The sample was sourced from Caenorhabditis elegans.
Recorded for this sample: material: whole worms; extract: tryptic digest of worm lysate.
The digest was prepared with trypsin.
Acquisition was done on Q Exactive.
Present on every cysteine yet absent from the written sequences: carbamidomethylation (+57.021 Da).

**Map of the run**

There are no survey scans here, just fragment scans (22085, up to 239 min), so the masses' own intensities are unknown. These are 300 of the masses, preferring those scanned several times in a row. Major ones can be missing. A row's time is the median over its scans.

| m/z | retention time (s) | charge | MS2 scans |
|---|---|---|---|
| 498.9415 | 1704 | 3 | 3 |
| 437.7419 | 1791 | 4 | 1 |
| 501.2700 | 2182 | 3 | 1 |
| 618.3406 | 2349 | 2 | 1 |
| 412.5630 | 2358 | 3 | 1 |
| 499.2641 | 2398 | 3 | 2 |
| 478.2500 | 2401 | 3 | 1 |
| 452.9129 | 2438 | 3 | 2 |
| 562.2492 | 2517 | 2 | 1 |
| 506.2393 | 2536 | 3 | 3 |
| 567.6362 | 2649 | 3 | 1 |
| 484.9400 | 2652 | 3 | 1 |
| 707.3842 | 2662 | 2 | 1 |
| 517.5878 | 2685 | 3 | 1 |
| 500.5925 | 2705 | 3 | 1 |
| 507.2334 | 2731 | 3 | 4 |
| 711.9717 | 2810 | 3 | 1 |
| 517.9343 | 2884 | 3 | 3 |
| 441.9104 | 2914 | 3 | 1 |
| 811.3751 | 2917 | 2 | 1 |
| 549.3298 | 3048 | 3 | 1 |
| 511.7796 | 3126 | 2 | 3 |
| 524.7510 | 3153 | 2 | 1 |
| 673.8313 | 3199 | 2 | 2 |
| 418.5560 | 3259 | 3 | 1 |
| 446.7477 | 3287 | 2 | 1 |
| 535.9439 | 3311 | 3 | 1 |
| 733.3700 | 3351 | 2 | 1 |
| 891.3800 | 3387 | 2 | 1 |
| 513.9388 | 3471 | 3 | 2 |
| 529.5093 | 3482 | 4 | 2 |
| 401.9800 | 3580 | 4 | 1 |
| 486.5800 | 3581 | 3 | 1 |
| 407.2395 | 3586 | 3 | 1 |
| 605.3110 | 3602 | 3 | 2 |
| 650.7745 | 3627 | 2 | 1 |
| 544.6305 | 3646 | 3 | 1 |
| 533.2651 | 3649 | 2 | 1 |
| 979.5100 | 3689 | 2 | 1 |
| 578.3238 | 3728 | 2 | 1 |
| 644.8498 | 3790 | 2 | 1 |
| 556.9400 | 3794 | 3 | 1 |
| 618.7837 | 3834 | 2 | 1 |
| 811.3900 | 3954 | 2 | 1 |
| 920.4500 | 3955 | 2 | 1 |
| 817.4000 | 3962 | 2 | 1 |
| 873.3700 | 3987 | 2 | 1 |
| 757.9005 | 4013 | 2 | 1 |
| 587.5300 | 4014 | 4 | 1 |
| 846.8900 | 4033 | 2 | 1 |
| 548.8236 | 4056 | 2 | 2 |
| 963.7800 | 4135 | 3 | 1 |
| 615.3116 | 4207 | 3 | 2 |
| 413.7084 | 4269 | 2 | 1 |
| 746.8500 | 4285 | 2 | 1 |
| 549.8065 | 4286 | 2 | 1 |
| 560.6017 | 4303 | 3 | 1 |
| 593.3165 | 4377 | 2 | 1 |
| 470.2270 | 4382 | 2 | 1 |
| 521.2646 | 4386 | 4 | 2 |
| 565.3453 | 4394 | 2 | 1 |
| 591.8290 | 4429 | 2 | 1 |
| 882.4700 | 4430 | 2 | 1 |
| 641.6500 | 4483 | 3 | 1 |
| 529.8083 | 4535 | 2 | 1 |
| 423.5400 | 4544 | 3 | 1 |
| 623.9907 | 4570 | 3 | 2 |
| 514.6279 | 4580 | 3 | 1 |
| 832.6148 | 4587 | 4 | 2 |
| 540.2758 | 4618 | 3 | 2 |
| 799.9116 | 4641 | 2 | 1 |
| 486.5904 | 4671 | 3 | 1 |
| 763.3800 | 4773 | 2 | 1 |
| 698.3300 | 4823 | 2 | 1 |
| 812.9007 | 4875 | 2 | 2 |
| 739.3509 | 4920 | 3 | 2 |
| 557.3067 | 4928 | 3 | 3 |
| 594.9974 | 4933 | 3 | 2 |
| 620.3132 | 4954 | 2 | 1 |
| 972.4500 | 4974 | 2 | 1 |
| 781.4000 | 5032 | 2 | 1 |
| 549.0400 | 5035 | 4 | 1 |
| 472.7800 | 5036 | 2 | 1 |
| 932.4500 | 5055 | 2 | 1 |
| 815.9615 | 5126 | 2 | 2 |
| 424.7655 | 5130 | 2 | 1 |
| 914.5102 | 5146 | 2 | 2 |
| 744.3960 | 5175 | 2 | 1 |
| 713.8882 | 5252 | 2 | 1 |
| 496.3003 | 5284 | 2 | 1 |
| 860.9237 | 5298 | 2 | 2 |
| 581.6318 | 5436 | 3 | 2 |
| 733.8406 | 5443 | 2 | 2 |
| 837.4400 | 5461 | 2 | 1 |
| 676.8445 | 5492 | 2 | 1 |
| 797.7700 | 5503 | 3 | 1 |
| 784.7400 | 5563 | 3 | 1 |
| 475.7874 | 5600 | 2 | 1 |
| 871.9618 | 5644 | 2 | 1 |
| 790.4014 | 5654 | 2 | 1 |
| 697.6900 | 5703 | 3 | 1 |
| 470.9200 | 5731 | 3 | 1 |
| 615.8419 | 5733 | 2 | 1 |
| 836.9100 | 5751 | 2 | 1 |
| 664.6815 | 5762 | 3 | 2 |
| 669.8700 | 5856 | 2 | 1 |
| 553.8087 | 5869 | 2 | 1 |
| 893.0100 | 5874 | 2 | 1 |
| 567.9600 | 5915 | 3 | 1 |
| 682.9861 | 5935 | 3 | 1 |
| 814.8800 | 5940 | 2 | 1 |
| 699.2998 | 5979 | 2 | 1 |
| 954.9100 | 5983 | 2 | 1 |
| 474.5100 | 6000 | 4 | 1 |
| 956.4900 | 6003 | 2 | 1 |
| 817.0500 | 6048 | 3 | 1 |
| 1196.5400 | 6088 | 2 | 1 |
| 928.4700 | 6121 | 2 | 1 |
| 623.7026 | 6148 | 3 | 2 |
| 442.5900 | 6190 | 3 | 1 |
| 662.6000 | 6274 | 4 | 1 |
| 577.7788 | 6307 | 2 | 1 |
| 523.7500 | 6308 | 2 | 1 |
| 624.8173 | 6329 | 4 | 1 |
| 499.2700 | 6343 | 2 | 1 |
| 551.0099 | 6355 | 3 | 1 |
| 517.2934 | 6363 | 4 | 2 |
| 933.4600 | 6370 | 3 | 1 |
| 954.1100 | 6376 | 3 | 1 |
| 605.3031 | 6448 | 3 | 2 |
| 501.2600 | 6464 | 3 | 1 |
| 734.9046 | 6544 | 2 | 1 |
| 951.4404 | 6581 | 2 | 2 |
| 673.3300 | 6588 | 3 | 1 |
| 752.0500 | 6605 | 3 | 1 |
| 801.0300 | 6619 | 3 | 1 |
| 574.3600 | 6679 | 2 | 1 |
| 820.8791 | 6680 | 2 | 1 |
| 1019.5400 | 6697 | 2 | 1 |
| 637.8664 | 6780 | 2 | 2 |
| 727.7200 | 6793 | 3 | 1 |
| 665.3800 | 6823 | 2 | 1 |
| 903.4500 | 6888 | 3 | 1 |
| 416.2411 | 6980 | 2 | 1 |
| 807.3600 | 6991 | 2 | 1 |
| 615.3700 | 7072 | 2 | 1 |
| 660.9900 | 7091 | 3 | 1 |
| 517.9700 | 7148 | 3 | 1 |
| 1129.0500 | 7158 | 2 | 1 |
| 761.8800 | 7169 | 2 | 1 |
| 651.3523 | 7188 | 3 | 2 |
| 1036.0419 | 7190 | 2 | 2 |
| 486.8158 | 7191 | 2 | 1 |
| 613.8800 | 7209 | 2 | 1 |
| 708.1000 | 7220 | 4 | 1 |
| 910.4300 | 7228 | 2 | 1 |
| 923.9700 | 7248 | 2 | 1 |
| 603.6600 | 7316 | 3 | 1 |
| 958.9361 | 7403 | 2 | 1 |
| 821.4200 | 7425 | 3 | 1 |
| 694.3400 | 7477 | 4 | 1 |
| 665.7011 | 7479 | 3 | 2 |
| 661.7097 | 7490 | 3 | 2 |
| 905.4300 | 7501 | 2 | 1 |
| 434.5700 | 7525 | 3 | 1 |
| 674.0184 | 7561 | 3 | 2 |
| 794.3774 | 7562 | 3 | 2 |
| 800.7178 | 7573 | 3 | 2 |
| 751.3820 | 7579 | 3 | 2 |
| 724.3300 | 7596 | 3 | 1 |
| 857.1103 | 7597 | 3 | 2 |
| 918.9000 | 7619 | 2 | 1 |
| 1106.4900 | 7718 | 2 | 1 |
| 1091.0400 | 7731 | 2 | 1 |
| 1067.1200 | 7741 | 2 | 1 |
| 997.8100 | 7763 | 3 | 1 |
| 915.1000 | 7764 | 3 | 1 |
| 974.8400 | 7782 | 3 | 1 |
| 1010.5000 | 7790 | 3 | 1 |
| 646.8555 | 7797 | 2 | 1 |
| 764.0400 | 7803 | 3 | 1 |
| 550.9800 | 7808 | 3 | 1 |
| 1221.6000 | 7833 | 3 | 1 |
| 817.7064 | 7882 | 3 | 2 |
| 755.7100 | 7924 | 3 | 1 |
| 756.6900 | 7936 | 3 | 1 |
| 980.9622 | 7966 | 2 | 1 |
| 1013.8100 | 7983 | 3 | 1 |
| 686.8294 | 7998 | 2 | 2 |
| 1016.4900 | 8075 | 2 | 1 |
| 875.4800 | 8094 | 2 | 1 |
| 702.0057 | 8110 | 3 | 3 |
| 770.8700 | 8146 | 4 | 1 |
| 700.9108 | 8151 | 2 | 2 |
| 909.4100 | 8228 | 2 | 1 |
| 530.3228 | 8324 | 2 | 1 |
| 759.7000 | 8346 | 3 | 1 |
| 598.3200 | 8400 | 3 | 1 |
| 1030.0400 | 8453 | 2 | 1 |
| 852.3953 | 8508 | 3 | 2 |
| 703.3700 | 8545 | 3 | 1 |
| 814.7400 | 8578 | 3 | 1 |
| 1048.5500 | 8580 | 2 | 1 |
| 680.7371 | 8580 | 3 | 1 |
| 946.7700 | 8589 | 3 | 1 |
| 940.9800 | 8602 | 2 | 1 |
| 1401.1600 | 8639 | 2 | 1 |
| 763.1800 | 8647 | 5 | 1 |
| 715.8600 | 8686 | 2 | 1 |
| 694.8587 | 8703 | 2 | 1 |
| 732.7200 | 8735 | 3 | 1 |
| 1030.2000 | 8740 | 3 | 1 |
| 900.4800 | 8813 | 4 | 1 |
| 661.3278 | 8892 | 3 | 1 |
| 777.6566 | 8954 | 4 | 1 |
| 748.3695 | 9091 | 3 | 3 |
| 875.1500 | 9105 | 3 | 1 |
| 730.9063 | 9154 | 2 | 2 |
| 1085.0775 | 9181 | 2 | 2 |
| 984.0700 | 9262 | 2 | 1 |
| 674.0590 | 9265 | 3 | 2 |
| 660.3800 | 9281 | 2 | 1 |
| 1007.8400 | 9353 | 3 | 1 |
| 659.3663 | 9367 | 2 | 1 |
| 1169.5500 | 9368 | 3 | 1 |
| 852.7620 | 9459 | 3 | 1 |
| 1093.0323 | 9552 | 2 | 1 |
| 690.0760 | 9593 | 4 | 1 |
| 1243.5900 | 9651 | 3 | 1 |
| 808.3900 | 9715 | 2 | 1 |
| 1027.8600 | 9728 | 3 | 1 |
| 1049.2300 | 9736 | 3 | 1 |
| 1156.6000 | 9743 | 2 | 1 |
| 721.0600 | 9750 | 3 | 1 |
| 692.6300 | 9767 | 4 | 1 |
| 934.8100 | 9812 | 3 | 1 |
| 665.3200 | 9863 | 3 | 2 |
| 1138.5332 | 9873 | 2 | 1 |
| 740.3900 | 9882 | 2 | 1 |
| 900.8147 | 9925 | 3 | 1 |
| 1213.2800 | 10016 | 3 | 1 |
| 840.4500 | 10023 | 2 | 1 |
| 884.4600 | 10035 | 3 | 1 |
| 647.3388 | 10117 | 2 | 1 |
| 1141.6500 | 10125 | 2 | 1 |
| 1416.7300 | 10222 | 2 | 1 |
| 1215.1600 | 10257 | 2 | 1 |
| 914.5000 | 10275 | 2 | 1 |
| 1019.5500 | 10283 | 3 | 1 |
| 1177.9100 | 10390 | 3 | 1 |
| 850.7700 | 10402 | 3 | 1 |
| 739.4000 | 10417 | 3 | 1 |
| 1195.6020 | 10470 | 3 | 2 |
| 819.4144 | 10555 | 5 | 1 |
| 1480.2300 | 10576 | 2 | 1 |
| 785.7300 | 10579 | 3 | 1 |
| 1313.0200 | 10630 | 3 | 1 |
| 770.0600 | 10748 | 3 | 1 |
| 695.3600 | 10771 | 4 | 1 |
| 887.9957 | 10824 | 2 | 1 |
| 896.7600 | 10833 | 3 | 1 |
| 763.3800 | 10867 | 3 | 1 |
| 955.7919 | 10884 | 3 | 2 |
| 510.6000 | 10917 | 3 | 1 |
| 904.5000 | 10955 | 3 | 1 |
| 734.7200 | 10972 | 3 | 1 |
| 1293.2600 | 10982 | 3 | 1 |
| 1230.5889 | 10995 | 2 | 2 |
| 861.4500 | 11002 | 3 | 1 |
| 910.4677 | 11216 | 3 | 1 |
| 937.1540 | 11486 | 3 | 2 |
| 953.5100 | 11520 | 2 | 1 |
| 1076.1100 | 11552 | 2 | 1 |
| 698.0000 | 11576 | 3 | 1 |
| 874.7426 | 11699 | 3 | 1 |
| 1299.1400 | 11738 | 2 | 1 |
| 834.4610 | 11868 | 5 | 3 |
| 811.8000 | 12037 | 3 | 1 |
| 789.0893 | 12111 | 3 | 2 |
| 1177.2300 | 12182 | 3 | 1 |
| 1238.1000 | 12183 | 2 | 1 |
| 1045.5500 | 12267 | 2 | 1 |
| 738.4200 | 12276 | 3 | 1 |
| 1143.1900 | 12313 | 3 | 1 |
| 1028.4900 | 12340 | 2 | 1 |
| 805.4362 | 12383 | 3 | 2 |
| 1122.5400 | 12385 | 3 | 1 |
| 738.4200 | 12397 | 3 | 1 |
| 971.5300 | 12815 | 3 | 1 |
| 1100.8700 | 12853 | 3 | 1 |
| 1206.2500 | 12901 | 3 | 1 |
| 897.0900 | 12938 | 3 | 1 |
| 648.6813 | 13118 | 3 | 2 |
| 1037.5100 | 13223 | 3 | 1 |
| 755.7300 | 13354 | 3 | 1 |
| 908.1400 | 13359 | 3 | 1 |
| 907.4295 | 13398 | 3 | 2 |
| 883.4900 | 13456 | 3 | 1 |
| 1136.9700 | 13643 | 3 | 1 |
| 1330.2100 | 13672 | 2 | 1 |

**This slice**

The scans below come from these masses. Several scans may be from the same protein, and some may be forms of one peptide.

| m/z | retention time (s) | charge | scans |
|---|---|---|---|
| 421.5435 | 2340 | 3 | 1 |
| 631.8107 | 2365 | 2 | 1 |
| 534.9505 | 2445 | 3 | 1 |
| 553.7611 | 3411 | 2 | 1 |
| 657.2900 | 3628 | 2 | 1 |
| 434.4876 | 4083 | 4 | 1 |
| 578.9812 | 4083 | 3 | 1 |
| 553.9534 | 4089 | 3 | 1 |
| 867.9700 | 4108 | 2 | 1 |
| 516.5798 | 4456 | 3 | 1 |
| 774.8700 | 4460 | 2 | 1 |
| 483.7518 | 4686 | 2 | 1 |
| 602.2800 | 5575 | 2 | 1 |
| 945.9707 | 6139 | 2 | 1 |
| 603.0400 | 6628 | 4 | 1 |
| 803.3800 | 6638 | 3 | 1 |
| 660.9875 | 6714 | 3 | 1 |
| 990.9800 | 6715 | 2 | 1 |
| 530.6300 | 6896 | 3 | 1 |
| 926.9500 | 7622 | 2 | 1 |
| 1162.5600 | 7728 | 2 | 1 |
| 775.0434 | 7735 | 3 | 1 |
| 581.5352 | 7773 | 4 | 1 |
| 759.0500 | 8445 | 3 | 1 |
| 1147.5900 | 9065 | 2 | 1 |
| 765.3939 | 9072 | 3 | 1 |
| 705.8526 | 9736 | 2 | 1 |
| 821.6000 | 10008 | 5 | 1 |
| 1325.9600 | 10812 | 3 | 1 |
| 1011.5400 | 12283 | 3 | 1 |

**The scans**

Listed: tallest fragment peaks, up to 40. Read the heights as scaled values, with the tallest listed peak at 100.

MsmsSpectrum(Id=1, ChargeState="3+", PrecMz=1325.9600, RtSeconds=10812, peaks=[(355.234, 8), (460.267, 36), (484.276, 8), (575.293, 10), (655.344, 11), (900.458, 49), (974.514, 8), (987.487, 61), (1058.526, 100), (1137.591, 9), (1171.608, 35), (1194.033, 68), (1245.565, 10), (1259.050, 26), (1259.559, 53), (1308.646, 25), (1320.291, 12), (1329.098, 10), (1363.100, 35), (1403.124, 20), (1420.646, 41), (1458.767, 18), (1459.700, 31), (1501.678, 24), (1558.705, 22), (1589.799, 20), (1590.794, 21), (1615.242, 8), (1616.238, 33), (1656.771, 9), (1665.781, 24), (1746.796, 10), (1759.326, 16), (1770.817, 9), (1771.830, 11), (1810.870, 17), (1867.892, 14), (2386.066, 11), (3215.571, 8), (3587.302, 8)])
Top hit: LQLEYVDLYLAHMPAAFN[+0.9840]DDMSEHIASPVEDVWR, probability 0.70; alternatively another sequence or form, probability 0.30
From: NADP-dependent oxidoreductase domain-containing protein (C07D8.6, P91020), if the peptide is right
Ion assignments:
- 355.234: b3
- 460.267: y3
- 484.276: b4
- 575.293: y4
- 900.458: y7
- 974.514: b8
- 987.487: y8
- 1058.526: y9
- 1137.591: b9
- 1171.608: y10
- 1194.033: y21++
- 1259.559: y22++
- 1320.291: prec-NH3+++
- 1403.124: b24++
- 1458.767: b12
- 1501.678: y26++
- 1589.799: b13
- 1590.794: b13 13C
- 1656.771: y29-NH3++
- 1746.796: y30++
- 1770.817: y15
- 1771.830: y15 13C

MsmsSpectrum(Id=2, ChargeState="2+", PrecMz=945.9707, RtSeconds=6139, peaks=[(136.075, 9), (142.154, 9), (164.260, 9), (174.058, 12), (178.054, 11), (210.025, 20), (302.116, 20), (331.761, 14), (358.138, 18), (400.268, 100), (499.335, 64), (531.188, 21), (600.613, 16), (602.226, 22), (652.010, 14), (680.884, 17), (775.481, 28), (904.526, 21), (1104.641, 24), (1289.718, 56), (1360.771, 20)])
Top hit: [+42.0106]-MQNDAGQTVELYVPRK, probability 0.99
From: Small ribosomal subunit protein eS21 (rps-21, P49197)
Ion assignments:
- 136.075: imm Y
- 174.058: b1
- 302.116: b2
- 358.138: int QND
- 400.268: y3
- 499.335: y4
- 531.188: b4
- 602.226: b5
- 680.884: y12++
- 775.481: y6
- 904.526: y7
- 1104.641: y9
- 1289.718: y11
- 1360.771: y12

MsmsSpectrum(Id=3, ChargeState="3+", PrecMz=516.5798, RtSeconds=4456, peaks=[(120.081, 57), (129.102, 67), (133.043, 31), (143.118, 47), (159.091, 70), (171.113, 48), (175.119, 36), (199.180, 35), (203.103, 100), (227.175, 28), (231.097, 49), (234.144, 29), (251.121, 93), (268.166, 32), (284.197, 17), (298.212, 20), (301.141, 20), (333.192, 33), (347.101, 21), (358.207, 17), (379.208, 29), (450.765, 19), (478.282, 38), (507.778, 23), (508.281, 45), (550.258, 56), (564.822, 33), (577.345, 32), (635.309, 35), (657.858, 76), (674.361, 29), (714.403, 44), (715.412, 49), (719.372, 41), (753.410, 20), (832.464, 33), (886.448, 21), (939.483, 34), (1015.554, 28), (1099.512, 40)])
Top hit: MFGICGEVYKESK, probability 0.90
From: Nematode polyprotein allergen related, post-translationnally cleaved, the diverse 14.5 kDa cleavage products bind lipids and retinol (164.6 kD) (Npa-1) (npa-1, G5EF32)
Ion assignments:
- 120.081: imm F
- 129.102: y1-H2O
- 133.043: imm C(cam)
- 234.144: y2
- 251.121: a2
- 347.101: int CGE
- 550.258: y9++
- 635.309: y11++
- 753.410: y6
- 939.483: y8
- 1099.512: y9

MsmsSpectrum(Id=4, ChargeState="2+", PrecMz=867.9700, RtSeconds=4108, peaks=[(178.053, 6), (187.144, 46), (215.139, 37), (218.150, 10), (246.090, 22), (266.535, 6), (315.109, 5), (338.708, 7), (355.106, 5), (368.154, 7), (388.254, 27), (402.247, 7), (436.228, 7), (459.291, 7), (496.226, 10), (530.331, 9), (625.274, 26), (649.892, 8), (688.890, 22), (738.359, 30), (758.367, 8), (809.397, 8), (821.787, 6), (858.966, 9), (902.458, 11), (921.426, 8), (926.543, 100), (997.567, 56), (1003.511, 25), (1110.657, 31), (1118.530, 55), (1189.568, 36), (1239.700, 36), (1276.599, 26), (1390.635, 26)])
Top hit: AWTHELAPGKLEGGLR, probability 0.90
From: NADP-dependent oxidoreductase domain-containing protein (C07D8.6, P91020)
Ion assignments:
- 368.154: int THE
- 402.247: y4
- 496.226: b4
- 625.274: b5
- 688.890: y13++
- 738.359: b6
- 809.397: b7
- 858.966: prec-H2O++
- 926.543: y9
- 997.567: y10
- 1110.657: y11
- 1239.700: y12

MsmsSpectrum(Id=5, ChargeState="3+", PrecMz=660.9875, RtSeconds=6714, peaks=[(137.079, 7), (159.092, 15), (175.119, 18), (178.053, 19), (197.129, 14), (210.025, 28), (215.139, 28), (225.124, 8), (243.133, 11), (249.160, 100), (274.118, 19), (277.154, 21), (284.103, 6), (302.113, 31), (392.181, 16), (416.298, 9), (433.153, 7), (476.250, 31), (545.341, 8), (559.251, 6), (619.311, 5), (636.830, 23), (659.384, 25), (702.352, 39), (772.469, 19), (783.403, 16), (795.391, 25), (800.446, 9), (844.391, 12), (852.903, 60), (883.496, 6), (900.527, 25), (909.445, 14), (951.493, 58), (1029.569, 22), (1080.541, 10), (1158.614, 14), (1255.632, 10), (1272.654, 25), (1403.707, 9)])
Top hit: YLDWMNEEQLNELKR, probability 0.99
From: Nematode polyprotein allergen related, post-translationnally cleaved, the diverse 14.5 kDa cleavage products bind lipids and retinol (164.6 kD) (Npa-1) (npa-1, G5EF32)
Ion assignments:
- 159.092: imm W
- 175.119: y1
- 215.139: int EL-CO
- 225.124: int EL-H2O
- 243.133: int EL
- 249.160: a2
- 274.118: int DW-CO
- 277.154: b2
- 302.113: int DW
- 392.181: b3
- 416.298: y3
- 433.153: int DWM
- 545.341: y4
- 636.830: y10++
- 659.384: y5
- 702.352: y11++
- 772.469: y6
- 795.391: y12++
- 844.391: y13-NH3++
- 852.903: y13++
- 883.496: y7-NH3
- 900.527: y7
- 909.445: y14++
- 1029.569: y8
- 1158.614: y9
- 1255.632: y10-NH3
- 1272.654: y10
- 1403.707: y11

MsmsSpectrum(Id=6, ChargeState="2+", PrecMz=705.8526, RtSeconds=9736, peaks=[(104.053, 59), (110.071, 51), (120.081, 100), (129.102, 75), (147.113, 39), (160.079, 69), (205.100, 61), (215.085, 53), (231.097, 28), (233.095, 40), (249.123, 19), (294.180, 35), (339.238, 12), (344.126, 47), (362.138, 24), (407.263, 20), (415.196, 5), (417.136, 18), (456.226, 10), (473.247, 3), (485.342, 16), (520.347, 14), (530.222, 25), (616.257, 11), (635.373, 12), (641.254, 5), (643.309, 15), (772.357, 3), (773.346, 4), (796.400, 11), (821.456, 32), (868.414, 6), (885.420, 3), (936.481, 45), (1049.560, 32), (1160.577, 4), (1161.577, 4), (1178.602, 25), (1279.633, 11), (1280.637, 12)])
Top hit: MTELDWDLIFK, probability 0.99
From: SCP2 domain-containing protein (dhs-28, Q21481)
Ion assignments:
- 104.053: imm M
- 120.081: imm F
- 129.102: y1-H2O
- 147.113: y1
- 205.100: a2
- 215.085: b2-H2O
- 231.097: int TE
- 233.095: b2
- 294.180: y2
- 344.126: b3-H2O
- 362.138: b3
- 407.263: y3
- 415.196: int LDW
- 417.136: int DWD
- 520.347: y4
- 530.222: int LDWD
- 635.373: y5
- 821.456: y6
- 936.481: y7
- 1049.560: y8
- 1161.577: y9-NH3
- 1178.602: y9

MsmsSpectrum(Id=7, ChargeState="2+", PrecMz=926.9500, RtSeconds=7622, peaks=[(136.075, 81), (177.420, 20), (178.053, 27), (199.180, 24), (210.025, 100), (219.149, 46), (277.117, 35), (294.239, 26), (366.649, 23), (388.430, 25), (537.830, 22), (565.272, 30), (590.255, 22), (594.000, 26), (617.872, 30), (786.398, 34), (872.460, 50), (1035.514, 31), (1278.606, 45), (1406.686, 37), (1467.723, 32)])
Top hit: VFEAGAGWYGTIQYYK, probability 0.90
From: SCP2 domain-containing protein (dhs-28, Q21481)
Ion assignments:
- 136.075: imm Y
- 219.149: a2
- 872.460: y7
- 1035.514: y8
- 1278.606: y10
- 1406.686: y12

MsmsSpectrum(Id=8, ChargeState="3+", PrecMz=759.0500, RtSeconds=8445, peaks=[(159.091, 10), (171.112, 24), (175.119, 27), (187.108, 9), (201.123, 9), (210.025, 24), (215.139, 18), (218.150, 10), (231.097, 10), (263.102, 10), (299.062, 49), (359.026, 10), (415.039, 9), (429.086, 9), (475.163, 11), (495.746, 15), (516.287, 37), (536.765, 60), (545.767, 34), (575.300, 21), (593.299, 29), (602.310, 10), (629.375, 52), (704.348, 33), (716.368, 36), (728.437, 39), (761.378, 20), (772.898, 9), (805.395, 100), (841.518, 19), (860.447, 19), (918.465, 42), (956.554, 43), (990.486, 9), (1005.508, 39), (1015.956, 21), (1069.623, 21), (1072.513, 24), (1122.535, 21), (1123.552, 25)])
Top hit: IKENFEVFDFSLTEEDIAK selected as M+1, probability 0.99
From: NADP-dependent oxidoreductase domain-containing protein (C07D8.6, P91020)
Ion assignments:
- 201.123: y2-NH3
- 218.150: y2
- 475.163: int TEED
- 495.746: b8-NH3++
- 575.300: y5
- 704.348: y6
- 761.378: b6
- 805.395: y7
- 860.447: b7
- 918.465: y8
- 990.486: b8-NH3
- 1005.508: y9
- 1072.513: y18-NH3++
- 1122.535: b9

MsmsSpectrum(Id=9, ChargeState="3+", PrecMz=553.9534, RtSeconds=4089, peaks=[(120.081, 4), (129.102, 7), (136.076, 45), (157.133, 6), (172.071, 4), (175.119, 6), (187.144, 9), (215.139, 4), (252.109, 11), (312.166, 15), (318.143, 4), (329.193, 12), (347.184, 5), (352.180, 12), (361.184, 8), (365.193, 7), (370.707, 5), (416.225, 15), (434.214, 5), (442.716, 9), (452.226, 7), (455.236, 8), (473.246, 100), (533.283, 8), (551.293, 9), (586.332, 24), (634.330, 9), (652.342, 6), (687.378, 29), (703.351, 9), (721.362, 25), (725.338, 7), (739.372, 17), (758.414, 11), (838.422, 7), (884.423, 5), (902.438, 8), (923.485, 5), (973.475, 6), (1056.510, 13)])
Top hit: HNISVTSYATLGSPGR, probability 0.99
From: NADP-dependent oxidoreductase domain-containing protein (C07D8.6, P91020)
Ion assignments:
- 136.076: imm Y
- 175.119: y1
- 187.144: int TL-CO
- 215.139: int TL
- 252.109: b2
- 312.166: y3-NH3
- 329.193: y3
- 347.184: b3-H2O
- 361.184: b7-H2O++
- 365.193: b3
- 370.707: y8-H2O++
- 416.225: y4
- 434.214: b4-H2O
- 442.716: b8-H2O++
- 452.226: b4
- 455.236: y5-H2O
- 473.246: y5
- 533.283: b5-H2O
- 551.293: b5
- 586.332: y6
- 634.330: b6-H2O
- 652.342: b6
- 687.378: y7
- 721.362: b7-H2O
- 739.372: b7
- 758.414: y8
- 884.423: b8-H2O
- 902.438: b8
- 973.475: b9
- 1056.510: b10-H2O

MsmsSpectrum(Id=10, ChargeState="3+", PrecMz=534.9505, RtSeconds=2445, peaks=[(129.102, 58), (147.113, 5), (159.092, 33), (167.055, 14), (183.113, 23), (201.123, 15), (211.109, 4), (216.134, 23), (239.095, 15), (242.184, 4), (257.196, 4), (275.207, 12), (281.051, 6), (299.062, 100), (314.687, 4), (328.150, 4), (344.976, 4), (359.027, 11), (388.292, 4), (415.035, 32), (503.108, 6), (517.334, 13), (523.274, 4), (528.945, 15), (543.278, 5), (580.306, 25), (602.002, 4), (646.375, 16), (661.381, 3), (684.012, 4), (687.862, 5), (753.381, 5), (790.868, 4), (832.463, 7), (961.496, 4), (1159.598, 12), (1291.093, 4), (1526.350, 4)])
Top hit: EVSKPTEWEEIKK, probability 0.99
From: Nematode polyprotein allergen related, post-translationnally cleaved, the diverse 14.5 kDa cleavage products bind lipids and retinol (164.6 kD) (Npa-1) (npa-1, G5EF32)
Ion assignments:
- 129.102: y1-H2O
- 147.113: y1
- 159.092: imm W
- 201.123: a2
- 211.109: b2-H2O
- 257.196: y2-H2O
- 275.207: y2
- 314.687: y5-H2O++
- 328.150: int PTE
- 388.292: y3
- 517.334: y4
- 528.945: prec-H2O+++
- 580.306: y9++
- 646.375: y5
- 687.862: y11++
- 753.381: b7-H2O
- 832.463: y6
- 961.496: y7
- 1159.598: y9

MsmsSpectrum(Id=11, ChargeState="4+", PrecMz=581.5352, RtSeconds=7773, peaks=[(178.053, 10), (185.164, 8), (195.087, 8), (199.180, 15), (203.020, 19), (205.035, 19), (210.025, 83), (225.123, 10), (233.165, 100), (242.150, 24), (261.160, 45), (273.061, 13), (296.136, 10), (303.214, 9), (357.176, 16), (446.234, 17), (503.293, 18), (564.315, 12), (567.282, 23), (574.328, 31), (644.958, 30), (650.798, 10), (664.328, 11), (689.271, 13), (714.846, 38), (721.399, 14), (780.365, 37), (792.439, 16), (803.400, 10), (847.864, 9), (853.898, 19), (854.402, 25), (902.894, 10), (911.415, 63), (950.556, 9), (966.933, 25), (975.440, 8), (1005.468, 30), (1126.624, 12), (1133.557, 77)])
Top hit: LFLQDFMTGHPEDAFAAERK, probability 0.99
From: NADP-dependent oxidoreductase domain-containing protein (C07D8.6, P91020)
Ion assignments:
- 195.087: int GH
- 233.165: a2
- 242.150: int LQ
- 261.160: b2
- 296.136: int TGH
- 303.214: y2
- 357.176: int LQD
- 503.293: y4
- 567.282: y10++
- 574.328: y5
- 664.328: y12++
- 714.846: y13++
- 721.399: y6
- 780.365: y14++
- 792.439: y7
- 853.898: y15++
- 854.402: y15++ 13C
- 902.894: y16-NH3++
- 911.415: y16++
- 966.933: y17-NH3++
- 975.440: y17++
- 1133.557: y10

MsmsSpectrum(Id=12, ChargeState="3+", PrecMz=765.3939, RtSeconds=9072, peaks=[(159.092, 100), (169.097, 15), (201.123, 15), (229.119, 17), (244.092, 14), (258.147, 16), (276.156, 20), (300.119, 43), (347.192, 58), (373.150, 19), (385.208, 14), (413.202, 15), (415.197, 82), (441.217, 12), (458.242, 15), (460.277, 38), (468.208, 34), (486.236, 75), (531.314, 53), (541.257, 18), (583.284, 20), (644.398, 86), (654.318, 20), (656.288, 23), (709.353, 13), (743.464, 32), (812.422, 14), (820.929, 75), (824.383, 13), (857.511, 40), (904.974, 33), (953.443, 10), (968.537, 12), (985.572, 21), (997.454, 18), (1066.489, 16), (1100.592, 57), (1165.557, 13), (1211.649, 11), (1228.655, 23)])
Top hit: LDWAPAPSDLQDQNVLALAEK, probability 0.99
From: NADP-dependent oxidoreductase domain-containing protein (C07D8.6, P91020)
Ion assignments:
- 159.092: imm W
- 169.097: int AP
- 201.123: a2
- 229.119: b2
- 244.092: int QD
- 258.147: y2-H2O
- 276.156: y2
- 300.119: int PSD
- 347.192: y3
- 373.150: int DWA
- 385.208: int ALAE
- 413.202: int PSDL
- 415.197: b3
- 458.242: a4
- 460.277: y4
- 468.208: int PAPSD
- 486.236: b4
- 531.314: y5
- 583.284: b5
- 644.398: y6
- 654.318: b6
- 656.288: int PSDLQD
- 743.464: y7
- 812.422: y15-NH3++
- 820.929: y15++
- 857.511: y8
- 904.974: y17++
- 953.443: b9
- 968.537: y9-NH3
- 985.572: y9
- 1100.592: y10
- 1228.655: y11

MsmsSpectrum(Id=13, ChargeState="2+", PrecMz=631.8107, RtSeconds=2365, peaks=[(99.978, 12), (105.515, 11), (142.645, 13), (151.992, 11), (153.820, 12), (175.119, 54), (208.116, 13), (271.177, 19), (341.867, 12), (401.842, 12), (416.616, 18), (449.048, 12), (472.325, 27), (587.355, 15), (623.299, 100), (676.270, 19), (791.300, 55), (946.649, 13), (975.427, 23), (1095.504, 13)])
Top hit: RMGESDDAILR, probability 0.90
From: Small ribosomal subunit protein eS21 (rps-21, P49197)
Ion assignments:
- 175.119: y1
- 271.177: y2-NH3
- 472.325: y4
- 587.355: y5
- 623.299: prec-NH3++
- 676.270: b6
- 791.300: b7
- 975.427: b9

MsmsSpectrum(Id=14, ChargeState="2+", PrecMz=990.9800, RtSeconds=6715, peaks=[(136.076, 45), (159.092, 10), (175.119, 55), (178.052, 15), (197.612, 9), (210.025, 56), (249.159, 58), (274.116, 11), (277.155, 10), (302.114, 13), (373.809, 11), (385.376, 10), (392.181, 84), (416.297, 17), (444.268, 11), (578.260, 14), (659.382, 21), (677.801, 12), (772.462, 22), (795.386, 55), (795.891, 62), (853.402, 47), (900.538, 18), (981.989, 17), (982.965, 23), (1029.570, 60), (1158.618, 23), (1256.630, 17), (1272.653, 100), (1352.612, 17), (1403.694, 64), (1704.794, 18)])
The same neutral mass as scan 5, in a different charge state and at about the same time. The peaks in common include scan 5's y3, y5, y6, y8, y9, y10, y11 and y12++.
Top hit: YLDWMNEEQLNELKR, probability 0.99
From: Nematode polyprotein allergen related, post-translationnally cleaved, the diverse 14.5 kDa cleavage products bind lipids and retinol (164.6 kD) (Npa-1) (npa-1, G5EF32)
Ion assignments:
- 136.076: imm Y
- 159.092: imm W
- 175.119: y1
- 249.159: a2
- 274.116: int DW-CO
- 277.155: b2
- 302.114: int DW
- 392.181: b3
- 416.297: y3
- 578.260: b4
- 659.382: y5
- 772.462: y6
- 795.386: y12++
- 795.891: y12++ 13C
- 1029.570: y8
- 1158.618: y9
- 1272.653: y10
- 1403.694: y11
- 1704.794: y13

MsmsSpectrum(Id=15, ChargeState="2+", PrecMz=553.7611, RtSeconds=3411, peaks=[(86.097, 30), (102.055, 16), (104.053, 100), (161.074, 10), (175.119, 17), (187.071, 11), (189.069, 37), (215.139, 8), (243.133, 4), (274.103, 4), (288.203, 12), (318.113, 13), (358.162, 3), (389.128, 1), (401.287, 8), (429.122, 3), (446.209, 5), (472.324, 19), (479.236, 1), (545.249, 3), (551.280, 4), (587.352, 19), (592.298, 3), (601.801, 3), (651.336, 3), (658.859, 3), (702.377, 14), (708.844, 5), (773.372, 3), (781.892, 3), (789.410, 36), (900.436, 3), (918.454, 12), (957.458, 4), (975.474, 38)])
Compared with scan 13, the neutral mass is about 156.10 Da lighter. Recurring here: scan 13's y1, y4 and y5.
Top hit: MGESDDAILR, probability 0.99
From: Small ribosomal subunit protein eS21 (rps-21, P49197)
Ion assignments:
- 86.097: imm L/I
- 102.055: imm E
- 104.053: imm M
- 161.074: a2
- 175.119: y1
- 187.071: int GE
- 189.069: b2
- 274.103: int GES
- 288.203: y2
- 318.113: b3
- 389.128: int GESD
- 401.287: y3
- 472.324: y4
- 479.236: y9-H2O++
- 545.249: prec-NH3++
- 587.352: y5
- 702.377: y6
- 789.410: y7
- 900.436: y8-H2O
- 918.454: y8
- 957.458: y9-H2O
- 975.474: y9

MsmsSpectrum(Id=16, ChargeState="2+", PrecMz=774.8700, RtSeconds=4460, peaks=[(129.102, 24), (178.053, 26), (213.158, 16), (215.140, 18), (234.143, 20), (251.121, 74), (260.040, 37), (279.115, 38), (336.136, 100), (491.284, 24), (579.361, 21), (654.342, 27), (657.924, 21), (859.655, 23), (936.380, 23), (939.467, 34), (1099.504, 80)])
Top hit: MFGICGEVYKESK selected as M+1, probability 0.99
From: Nematode polyprotein allergen related, post-translationnally cleaved, the diverse 14.5 kDa cleavage products bind lipids and retinol (164.6 kD) (Npa-1) (npa-1, G5EF32)
Ion assignments:
- 129.102: y1-H2O
- 234.143: y2
- 251.121: a2
- 279.115: b2
- 336.136: b3
- 491.284: y4
- 654.342: y5
- 939.467: y8
- 1099.504: y9

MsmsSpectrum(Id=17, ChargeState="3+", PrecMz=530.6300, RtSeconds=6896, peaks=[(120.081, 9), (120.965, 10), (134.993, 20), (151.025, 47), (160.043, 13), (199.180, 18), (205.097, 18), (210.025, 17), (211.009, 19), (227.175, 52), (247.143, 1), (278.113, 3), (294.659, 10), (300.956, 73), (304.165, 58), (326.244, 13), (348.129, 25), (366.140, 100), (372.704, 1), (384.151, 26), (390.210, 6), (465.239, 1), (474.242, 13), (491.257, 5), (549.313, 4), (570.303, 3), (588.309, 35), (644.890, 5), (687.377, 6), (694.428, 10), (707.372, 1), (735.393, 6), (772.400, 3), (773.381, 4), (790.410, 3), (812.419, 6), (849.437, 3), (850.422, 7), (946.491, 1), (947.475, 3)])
Top hit: YNILANTLVPTAGSR, probability 0.90
From: SCP2 domain-containing protein (dhs-28, Q21481)
Ion assignments:
- 278.113: b2
- 294.659: y6++
- 390.210: y4
- 491.257: y5
- 570.303: y6-H2O
- 588.309: y6
- 687.377: y7
- 772.400: b7-H2O
- 773.381: b7-NH3
- 790.410: b7

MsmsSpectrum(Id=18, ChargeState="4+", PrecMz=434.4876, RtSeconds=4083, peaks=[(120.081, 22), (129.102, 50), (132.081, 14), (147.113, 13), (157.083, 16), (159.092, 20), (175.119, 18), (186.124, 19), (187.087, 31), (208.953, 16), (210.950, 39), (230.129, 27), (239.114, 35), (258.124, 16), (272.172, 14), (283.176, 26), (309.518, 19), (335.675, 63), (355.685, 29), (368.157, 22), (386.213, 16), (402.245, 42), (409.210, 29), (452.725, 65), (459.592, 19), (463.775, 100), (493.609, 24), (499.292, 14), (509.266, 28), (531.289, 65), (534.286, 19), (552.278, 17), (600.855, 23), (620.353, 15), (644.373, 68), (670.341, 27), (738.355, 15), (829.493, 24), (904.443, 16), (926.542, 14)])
Same neutral mass as scan 4, in a different charge state and at about the same time. Recurring here: that scan's b6, y4 and y9.
Top hit: AWTHELAPGKLEGGLR, probability 0.99
From: NADP-dependent oxidoreductase domain-containing protein (C07D8.6, P91020)
Ion assignments:
- 159.092: imm W
- 175.119: y1
- 186.124: int GK
- 230.129: a2
- 239.114: int TH
- 258.124: b2
- 283.176: int PGK
- 309.518: y9+++
- 368.157: int THE
- 402.245: y4
- 459.592: y13+++
- 463.775: y9++
- 499.292: y10++
- 531.289: y5
- 620.353: y12++
- 644.373: y6
- 738.355: b6
- 829.493: y8
- 926.542: y9

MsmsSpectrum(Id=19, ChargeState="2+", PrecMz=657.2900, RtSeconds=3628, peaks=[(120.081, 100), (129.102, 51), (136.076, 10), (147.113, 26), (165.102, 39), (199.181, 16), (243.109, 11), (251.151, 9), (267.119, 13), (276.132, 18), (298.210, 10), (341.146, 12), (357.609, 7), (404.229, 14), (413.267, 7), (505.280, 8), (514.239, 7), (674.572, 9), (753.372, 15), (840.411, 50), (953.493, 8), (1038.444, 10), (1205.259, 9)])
Top hit: FQNQCMTWAK, probability 0.90
From: Nematode polyprotein allergen related, post-translationnally cleaved, the diverse 14.5 kDa cleavage products bind lipids and retinol (164.6 kD) (Npa-1) (npa-1, G5EF32)
Ion assignments:
- 120.081: imm F
- 129.102: y1-H2O
- 147.113: y1
- 276.132: b2
- 404.229: y3
- 505.280: y4
- 1038.444: y8

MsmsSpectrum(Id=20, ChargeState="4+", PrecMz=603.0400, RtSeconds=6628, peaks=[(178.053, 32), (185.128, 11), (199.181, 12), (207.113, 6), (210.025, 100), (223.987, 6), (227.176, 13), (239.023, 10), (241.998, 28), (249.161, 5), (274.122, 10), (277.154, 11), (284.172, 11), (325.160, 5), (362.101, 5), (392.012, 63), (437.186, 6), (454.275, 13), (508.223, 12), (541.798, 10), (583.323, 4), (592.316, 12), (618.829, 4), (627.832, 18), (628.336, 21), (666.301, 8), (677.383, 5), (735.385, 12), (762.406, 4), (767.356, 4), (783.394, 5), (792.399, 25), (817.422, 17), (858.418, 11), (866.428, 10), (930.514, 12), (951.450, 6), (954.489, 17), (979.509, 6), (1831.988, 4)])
Top hit: LCYAWMDDVATKEEIEGLHK selected as M+1, probability 0.99
From: Nematode polyprotein allergen related, post-translationnally cleaved, the diverse 14.5 kDa cleavage products bind lipids and retinol (164.6 kD) (Npa-1) (npa-1, G5EF32)
Ion assignments:
- 274.122: b2
- 284.172: y2
- 362.101: int MDD
- 437.186: b3
- 454.275: y4
- 508.223: b4
- 541.798: y9++
- 583.323: y5
- 592.316: y10++
- 618.829: y11-H2O++
- 627.832: y11++
- 628.336: y11++ 13C
- 677.383: y12++
- 783.394: y14-H2O++
- 792.399: y14++
- 954.489: y8

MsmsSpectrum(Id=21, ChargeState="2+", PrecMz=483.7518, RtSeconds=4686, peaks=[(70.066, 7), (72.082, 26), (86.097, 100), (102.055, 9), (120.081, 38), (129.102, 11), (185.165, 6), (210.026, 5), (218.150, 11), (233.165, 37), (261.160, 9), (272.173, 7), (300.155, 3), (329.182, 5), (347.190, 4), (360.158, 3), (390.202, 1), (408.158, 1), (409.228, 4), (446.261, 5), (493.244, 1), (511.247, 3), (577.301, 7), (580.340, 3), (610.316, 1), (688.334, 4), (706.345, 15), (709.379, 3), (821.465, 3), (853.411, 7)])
Top hit: LFEMVEAK, probability 0.99
From: Nematode polyprotein allergen related, post-translationnally cleaved, the diverse 14.5 kDa cleavage products bind lipids and retinol (164.6 kD) (Npa-1) (npa-1, G5EF32)
Ion assignments:
- 72.082: imm V
- 86.097: imm L/I
- 102.055: imm E
- 120.081: imm F
- 129.102: y1-H2O
- 218.150: y2
- 233.165: a2
- 261.160: b2
- 300.155: int VEA
- 329.182: y3-H2O
- 347.190: y3
- 360.158: int EMV
- 390.202: b3
- 408.158: int FEM
- 446.261: y4
- 577.301: y5
- 688.334: y6-H2O
- 706.345: y6
- 853.411: y7

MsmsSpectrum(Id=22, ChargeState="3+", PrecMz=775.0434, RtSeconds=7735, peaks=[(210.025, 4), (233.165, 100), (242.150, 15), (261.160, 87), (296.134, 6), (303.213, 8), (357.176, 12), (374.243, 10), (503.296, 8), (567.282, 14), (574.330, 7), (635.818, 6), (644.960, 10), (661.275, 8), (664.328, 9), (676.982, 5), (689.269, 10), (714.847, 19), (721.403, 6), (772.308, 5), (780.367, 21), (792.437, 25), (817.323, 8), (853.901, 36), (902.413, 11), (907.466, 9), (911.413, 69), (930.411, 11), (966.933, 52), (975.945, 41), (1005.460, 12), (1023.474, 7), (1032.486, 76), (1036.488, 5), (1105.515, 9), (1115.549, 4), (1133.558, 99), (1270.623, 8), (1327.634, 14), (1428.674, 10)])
Same neutral mass as scan 11, in a different charge state. The peaks in common include scan 11's y7, y10, y10++, y12++, y13++, y14++, y15++ and y16++.
Top hit: LFLQDFMTGHPEDAFAAERK, probability 0.99
From: NADP-dependent oxidoreductase domain-containing protein (C07D8.6, P91020)
Ion assignments:
- 233.165: a2
- 242.150: int LQ
- 261.160: b2
- 296.134: int TGH
- 303.213: y2
- 357.176: int LQD
- 374.243: b3
- 503.296: y4
- 567.282: y10++
- 574.330: y5
- 635.818: y11++
- 664.328: y12++
- 714.847: y13++
- 721.403: y6
- 780.367: y14++
- 792.437: y7
- 853.901: y15++
- 902.413: b16-NH3++
- 907.466: y8
- 911.413: y16++
- 966.933: y17-NH3++
- 1023.474: y18-NH3++
- 1036.488: y9
- 1105.515: y19++
- 1115.549: y10-H2O
- 1133.558: y10
- 1270.623: y11
- 1327.634: y12
- 1428.674: y13

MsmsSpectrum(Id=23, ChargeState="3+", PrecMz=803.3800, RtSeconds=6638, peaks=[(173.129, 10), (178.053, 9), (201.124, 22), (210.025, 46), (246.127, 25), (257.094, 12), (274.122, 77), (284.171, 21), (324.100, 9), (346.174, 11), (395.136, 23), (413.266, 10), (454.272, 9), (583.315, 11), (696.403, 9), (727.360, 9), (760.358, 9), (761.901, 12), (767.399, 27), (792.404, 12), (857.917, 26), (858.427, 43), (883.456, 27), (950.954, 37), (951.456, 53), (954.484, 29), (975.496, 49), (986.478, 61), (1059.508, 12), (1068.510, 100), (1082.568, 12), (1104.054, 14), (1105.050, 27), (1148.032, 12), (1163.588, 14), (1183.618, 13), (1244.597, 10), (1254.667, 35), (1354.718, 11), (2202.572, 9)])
Top hit: LCYAWMDDVATKEEIEGLHK, probability 0.99
From: Nematode polyprotein allergen related, post-translationnally cleaved, the diverse 14.5 kDa cleavage products bind lipids and retinol (164.6 kD) (Npa-1) (npa-1, G5EF32)
Ion assignments:
- 246.127: a2
- 274.122: b2
- 284.171: y2
- 324.100: int CY
- 395.136: int CYA
- 454.272: y4
- 583.315: y5
- 696.403: y6
- 792.404: y14++
- 857.917: y15++
- 858.427: y15++ 13C
- 950.954: y16++
- 951.456: y16++ 13C
- 954.484: y8
- 986.478: y17++
- 1059.508: y18-NH3++
- 1082.568: y9
- 1148.032: y19++
- 1183.618: y10
- 1254.667: y11

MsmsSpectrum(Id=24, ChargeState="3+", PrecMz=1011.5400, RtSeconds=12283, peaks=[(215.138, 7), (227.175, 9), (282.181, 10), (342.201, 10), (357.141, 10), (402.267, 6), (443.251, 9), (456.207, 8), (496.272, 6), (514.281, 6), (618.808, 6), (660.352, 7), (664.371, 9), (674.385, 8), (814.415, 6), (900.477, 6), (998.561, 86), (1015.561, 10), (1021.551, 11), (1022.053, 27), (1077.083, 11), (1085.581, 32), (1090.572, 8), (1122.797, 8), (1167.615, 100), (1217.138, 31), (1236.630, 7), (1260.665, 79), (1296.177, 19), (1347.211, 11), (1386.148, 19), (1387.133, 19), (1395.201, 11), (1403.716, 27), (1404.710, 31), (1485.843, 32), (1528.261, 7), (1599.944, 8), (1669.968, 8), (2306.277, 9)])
Top hit: LIDTASVYQNEEAIGTAIKELLEEGVVK, probability 0.90
From: NADP-dependent oxidoreductase domain-containing protein (C07D8.6, P91020)
Ion assignments:
- 227.175: b2
- 342.201: b3
- 402.267: y4
- 443.251: b4
- 496.272: b5-H2O
- 514.281: b5
- 660.352: y6
- 1015.561: y9
- 1021.551: y19++
- 1022.053: y19++ 13C
- 1085.581: y20++
- 1395.201: y26-NH3++
- 1403.716: y26++
- 1485.843: y14
- 1669.968: y16

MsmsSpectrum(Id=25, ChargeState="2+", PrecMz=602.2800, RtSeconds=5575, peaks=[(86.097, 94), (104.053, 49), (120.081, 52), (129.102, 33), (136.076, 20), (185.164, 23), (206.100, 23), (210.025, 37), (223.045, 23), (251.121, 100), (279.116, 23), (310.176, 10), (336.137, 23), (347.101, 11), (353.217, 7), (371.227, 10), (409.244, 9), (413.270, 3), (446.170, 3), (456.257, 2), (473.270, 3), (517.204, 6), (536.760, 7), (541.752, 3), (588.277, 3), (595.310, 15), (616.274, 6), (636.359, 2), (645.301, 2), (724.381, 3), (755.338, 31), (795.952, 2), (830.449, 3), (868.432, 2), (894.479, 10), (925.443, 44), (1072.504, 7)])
Compared with scan 3, the neutral mass is about 344.17 Da lighter. Shifted by that mass: scan 3's y6 to 409.244 (y3 here), y8 to 595.310 (y5 here), y9 to 755.338 (y6 here).
Top hit: MFGICGEVYK, probability 0.99
From: Nematode polyprotein allergen related, post-translationnally cleaved, the diverse 14.5 kDa cleavage products bind lipids and retinol (164.6 kD) (Npa-1) (npa-1, G5EF32)
Ion assignments:
- 86.097: imm L/I
- 104.053: imm M
- 120.081: imm F
- 129.102: y1-H2O
- 136.076: imm Y
- 251.121: a2
- 279.116: b2
- 310.176: y2
- 336.137: b3
- 347.101: int CGE
- 409.244: y3
- 446.170: int CGEV
- 536.760: y9++
- 595.310: y5
- 755.338: y6
- 925.443: y8
- 1072.504: y9

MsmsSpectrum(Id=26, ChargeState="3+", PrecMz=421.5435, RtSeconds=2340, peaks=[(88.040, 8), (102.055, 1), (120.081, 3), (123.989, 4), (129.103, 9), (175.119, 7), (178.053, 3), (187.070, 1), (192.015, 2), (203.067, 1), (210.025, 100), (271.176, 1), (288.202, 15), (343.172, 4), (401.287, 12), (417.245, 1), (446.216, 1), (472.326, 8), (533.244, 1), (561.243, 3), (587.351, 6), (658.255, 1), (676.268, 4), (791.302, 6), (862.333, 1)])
Same neutral mass as scan 13, in a different charge state and at about the same time. Recurring here: scan 13's b6, b7, y1, y4 and y5.
Top hit: RMGESDDAILR, probability 0.99
From: Small ribosomal subunit protein eS21 (rps-21, P49197)
Ion assignments:
- 88.040: imm D
- 102.055: imm E
- 175.119: y1
- 271.176: y2-NH3
- 288.202: y2
- 401.287: y3
- 472.326: y4
- 561.243: b5
- 587.351: y5
- 658.255: b6-H2O
- 676.268: b6
- 791.302: b7
- 862.333: b8

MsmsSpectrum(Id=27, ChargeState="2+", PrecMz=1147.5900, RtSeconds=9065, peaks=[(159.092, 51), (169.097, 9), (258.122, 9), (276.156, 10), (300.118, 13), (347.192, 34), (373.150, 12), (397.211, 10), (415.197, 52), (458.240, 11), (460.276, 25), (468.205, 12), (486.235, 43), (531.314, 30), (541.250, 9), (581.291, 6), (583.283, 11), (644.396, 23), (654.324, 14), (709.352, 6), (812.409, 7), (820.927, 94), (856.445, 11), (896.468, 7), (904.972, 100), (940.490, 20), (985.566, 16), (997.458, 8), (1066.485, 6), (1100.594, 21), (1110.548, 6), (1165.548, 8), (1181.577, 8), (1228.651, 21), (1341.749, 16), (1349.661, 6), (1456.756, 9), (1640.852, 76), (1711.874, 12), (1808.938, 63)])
The same neutral mass as scan 12, in a different charge state and at about the same time. The peaks in common include scan 12's y4, y5, y6, y9, y10, y11, y15++ and y17++.
Top hit: LDWAPAPSDLQDQNVLALAEK, probability 0.99
From: NADP-dependent oxidoreductase domain-containing protein (C07D8.6, P91020)
Ion assignments:
- 159.092: imm W
- 169.097: int AP
- 258.122: int WA
- 276.156: y2
- 300.118: int PSD
- 347.192: y3
- 373.150: int DWA
- 415.197: b3
- 458.240: a4
- 460.276: y4
- 468.205: int PAPSD
- 486.235: b4
- 531.314: y5
- 581.291: int PAPSDL
- 583.283: b5
- 644.396: y6
- 654.324: b6
- 812.409: y15-NH3++
- 820.927: y15++
- 856.445: y16++
- 904.972: y17++
- 940.490: y18++
- 985.566: y9
- 1100.594: y10
- 1228.651: y11
- 1456.756: y13
- 1640.852: y15
- 1711.874: y16
- 1808.938: y17

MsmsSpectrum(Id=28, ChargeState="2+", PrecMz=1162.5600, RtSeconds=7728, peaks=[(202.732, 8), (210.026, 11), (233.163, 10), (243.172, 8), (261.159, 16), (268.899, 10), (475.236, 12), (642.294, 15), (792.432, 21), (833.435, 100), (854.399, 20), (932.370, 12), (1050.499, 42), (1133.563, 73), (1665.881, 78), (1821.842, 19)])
Top hit: LFLQDFMTGHPEDAFAAERK selected as M+1, probability 0.55; alternatively another sequence or form, probability 0.45
From: NADP-dependent oxidoreductase domain-containing protein (C07D8.6, P91020), if the peptide is right
Ion assignments:
- 233.163: a2
- 261.159: b2
- 792.432: y7
- 1133.563: y10
- 1821.842: y16

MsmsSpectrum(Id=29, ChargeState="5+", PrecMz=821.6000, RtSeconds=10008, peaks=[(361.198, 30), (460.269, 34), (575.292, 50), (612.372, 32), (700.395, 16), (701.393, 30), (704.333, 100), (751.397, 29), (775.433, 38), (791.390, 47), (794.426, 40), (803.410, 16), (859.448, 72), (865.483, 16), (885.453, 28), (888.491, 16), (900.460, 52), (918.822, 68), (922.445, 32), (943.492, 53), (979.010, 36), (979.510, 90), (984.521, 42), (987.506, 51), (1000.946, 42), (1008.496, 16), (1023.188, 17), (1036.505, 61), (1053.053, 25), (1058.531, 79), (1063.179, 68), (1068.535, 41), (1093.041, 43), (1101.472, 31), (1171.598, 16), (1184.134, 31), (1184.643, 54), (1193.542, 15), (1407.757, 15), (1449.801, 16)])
Top hit: KLQLEYVDLYLAHMPAAFNDDMSEHIASPVEDVWR selected as M+1, probability 0.85; alternatively KLQLEYVDLYLAHMPAAFN[+0.9840]DDMSEHIASPVEDVWR, probability 0.05
The 1 Da shift has two readings: isotope or deamidation.
From: NADP-dependent oxidoreductase domain-containing protein (C07D8.6, P91020)
Ion assignments (first sequence):
- 361.198: y2
- 460.269: y3
- 575.292: y4
- 612.372: b5
- 704.333: y5
- 775.433: b6
- 803.410: y6
- 859.448: b14++
- 900.460: y7
- 943.492: b16++
- 979.010: b17++
- 979.510: b17++ 13C
- 987.506: y8
- 1058.531: y9
- 1171.598: y10
- 1193.542: y21++
- 1449.801: b12

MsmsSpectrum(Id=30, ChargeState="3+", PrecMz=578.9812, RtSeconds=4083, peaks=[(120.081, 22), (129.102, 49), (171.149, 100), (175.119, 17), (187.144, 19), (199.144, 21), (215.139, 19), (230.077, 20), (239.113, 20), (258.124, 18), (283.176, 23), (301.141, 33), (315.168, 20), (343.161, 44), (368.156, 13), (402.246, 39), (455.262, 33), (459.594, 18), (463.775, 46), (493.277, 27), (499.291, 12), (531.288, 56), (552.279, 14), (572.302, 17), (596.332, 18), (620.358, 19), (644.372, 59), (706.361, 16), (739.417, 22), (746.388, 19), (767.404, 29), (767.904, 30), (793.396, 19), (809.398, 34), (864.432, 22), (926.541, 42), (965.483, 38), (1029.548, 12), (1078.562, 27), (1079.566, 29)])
The same neutral mass as scan 18, at another charge and at about the same time. Recurring here: scan 18's y4, y5, y6, y9, y9++, y10++, y12++ and y13+++.
Top hit: AWTHELAPGKLEGGLR, probability 0.99
From: NADP-dependent oxidoreductase domain-containing protein (C07D8.6, P91020)
Ion assignments:
- 175.119: y1
- 258.124: b2
- 283.176: int PGK
- 368.156: int THE
- 402.246: y4
- 455.262: y9-NH3++
- 459.594: y13+++
- 463.775: y9++
- 493.277: y14+++
- 499.291: y10++
- 531.288: y5
- 620.358: y12++
- 644.372: y6
- 809.398: b7
- 926.541: y9

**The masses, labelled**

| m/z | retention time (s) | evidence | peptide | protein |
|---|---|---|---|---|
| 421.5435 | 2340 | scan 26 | RMGESDDAILR | rps-21 |
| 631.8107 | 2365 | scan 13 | RMGESDDAILR | rps-21 |
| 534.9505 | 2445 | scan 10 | EVSKPTEWEEIKK | npa-1 |
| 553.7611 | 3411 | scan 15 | MGESDDAILR | rps-21 |
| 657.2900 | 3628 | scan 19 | FQNQCMTWAK | npa-1 |
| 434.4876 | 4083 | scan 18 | AWTHELAPGKLEGGLR | C07D8.6 |
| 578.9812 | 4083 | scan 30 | AWTHELAPGKLEGGLR | C07D8.6 |
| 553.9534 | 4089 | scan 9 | HNISVTSYATLGSPGR | C07D8.6 |
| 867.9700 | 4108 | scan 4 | AWTHELAPGKLEGGLR | C07D8.6 |
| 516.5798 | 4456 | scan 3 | MFGICGEVYKESK | npa-1 |
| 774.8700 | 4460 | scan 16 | MFGICGEVYKESK selected as M+1 | npa-1 |
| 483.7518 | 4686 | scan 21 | LFEMVEAK | npa-1 |
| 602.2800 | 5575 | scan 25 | MFGICGEVYK | npa-1 |
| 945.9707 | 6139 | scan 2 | [+42.0106]-MQNDAGQTVELYVPRK | rps-21 |
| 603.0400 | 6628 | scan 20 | LCYAWMDDVATKEEIEGLHK selected as M+1 | npa-1 |
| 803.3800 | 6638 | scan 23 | LCYAWMDDVATKEEIEGLHK | npa-1 |
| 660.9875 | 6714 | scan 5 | YLDWMNEEQLNELKR | npa-1 |
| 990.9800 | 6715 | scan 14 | YLDWMNEEQLNELKR | npa-1 |
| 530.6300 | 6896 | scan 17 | YNILANTLVPTAGSR | dhs-28 |
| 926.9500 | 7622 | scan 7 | VFEAGAGWYGTIQYYK | dhs-28 |
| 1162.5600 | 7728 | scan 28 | LFLQDFMTGHPEDAFAAERK selected as M+1 (uncertain) | C07D8.6, if the peptide is right |
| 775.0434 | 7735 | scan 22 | LFLQDFMTGHPEDAFAAERK | C07D8.6 |
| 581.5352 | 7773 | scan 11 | LFLQDFMTGHPEDAFAAERK | C07D8.6 |
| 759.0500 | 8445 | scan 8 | IKENFEVFDFSLTEEDIAK selected as M+1 | C07D8.6 |
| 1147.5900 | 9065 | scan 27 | LDWAPAPSDLQDQNVLALAEK | C07D8.6 |
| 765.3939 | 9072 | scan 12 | LDWAPAPSDLQDQNVLALAEK | C07D8.6 |
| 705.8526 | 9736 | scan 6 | MTELDWDLIFK | dhs-28 |
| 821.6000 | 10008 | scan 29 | KLQLEYVDLYLAHMPAAFNDDMSEHIASPVEDVWR selected as M+1 | C07D8.6 |
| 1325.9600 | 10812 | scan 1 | LQLEYVDLYLAHMPAAFN[+0.9840]DDMSEHIASPVEDVWR (uncertain) | C07D8.6, if the peptide is right |
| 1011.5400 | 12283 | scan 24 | LIDTASVYQNEEAIGTAIKELLEEGVVK | C07D8.6 |

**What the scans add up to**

- Scans 2, 13, 15 and 26: 3 peptides of Small ribosomal subunit protein eS21 (rps-21, P49197). These scans cover residues 1-16 and 62-72 of its 88 residues.
- Scans 3, 5, 10, 14, 16, 19, 20, 21, 23 and 25: 7 peptides of Nematode polyprotein allergen related, post-translationnally cleaved, the diverse 14.5 kDa cleavage products bind lipids and retinol (164.6 kD) (Npa-1) (npa-1, G5EF32). These scans cover residues 1003-1015, 1056-1063, 1076-1095, 1217-1239 and 1304-1318 of its 1440 residues.
- Scans 4, 8, 9, 11, 12, 18, 22, 24, 27, 29 and 30: 7 peptides of NADP-dependent oxidoreductase domain-containing protein (C07D8.6, P91020). These scans cover residues 45-72, 82-97, 102-136, 194-209, 220-240, 270-288 and 298-317 of its 317 residues. Scans 1 and 28 may belong here too.
- Scans 6, 7 and 17: 3 peptides of SCP2 domain-containing protein (dhs-28, Q21481). These scans cover residues 109-119, 183-197 and 234-249 of its 436 residues.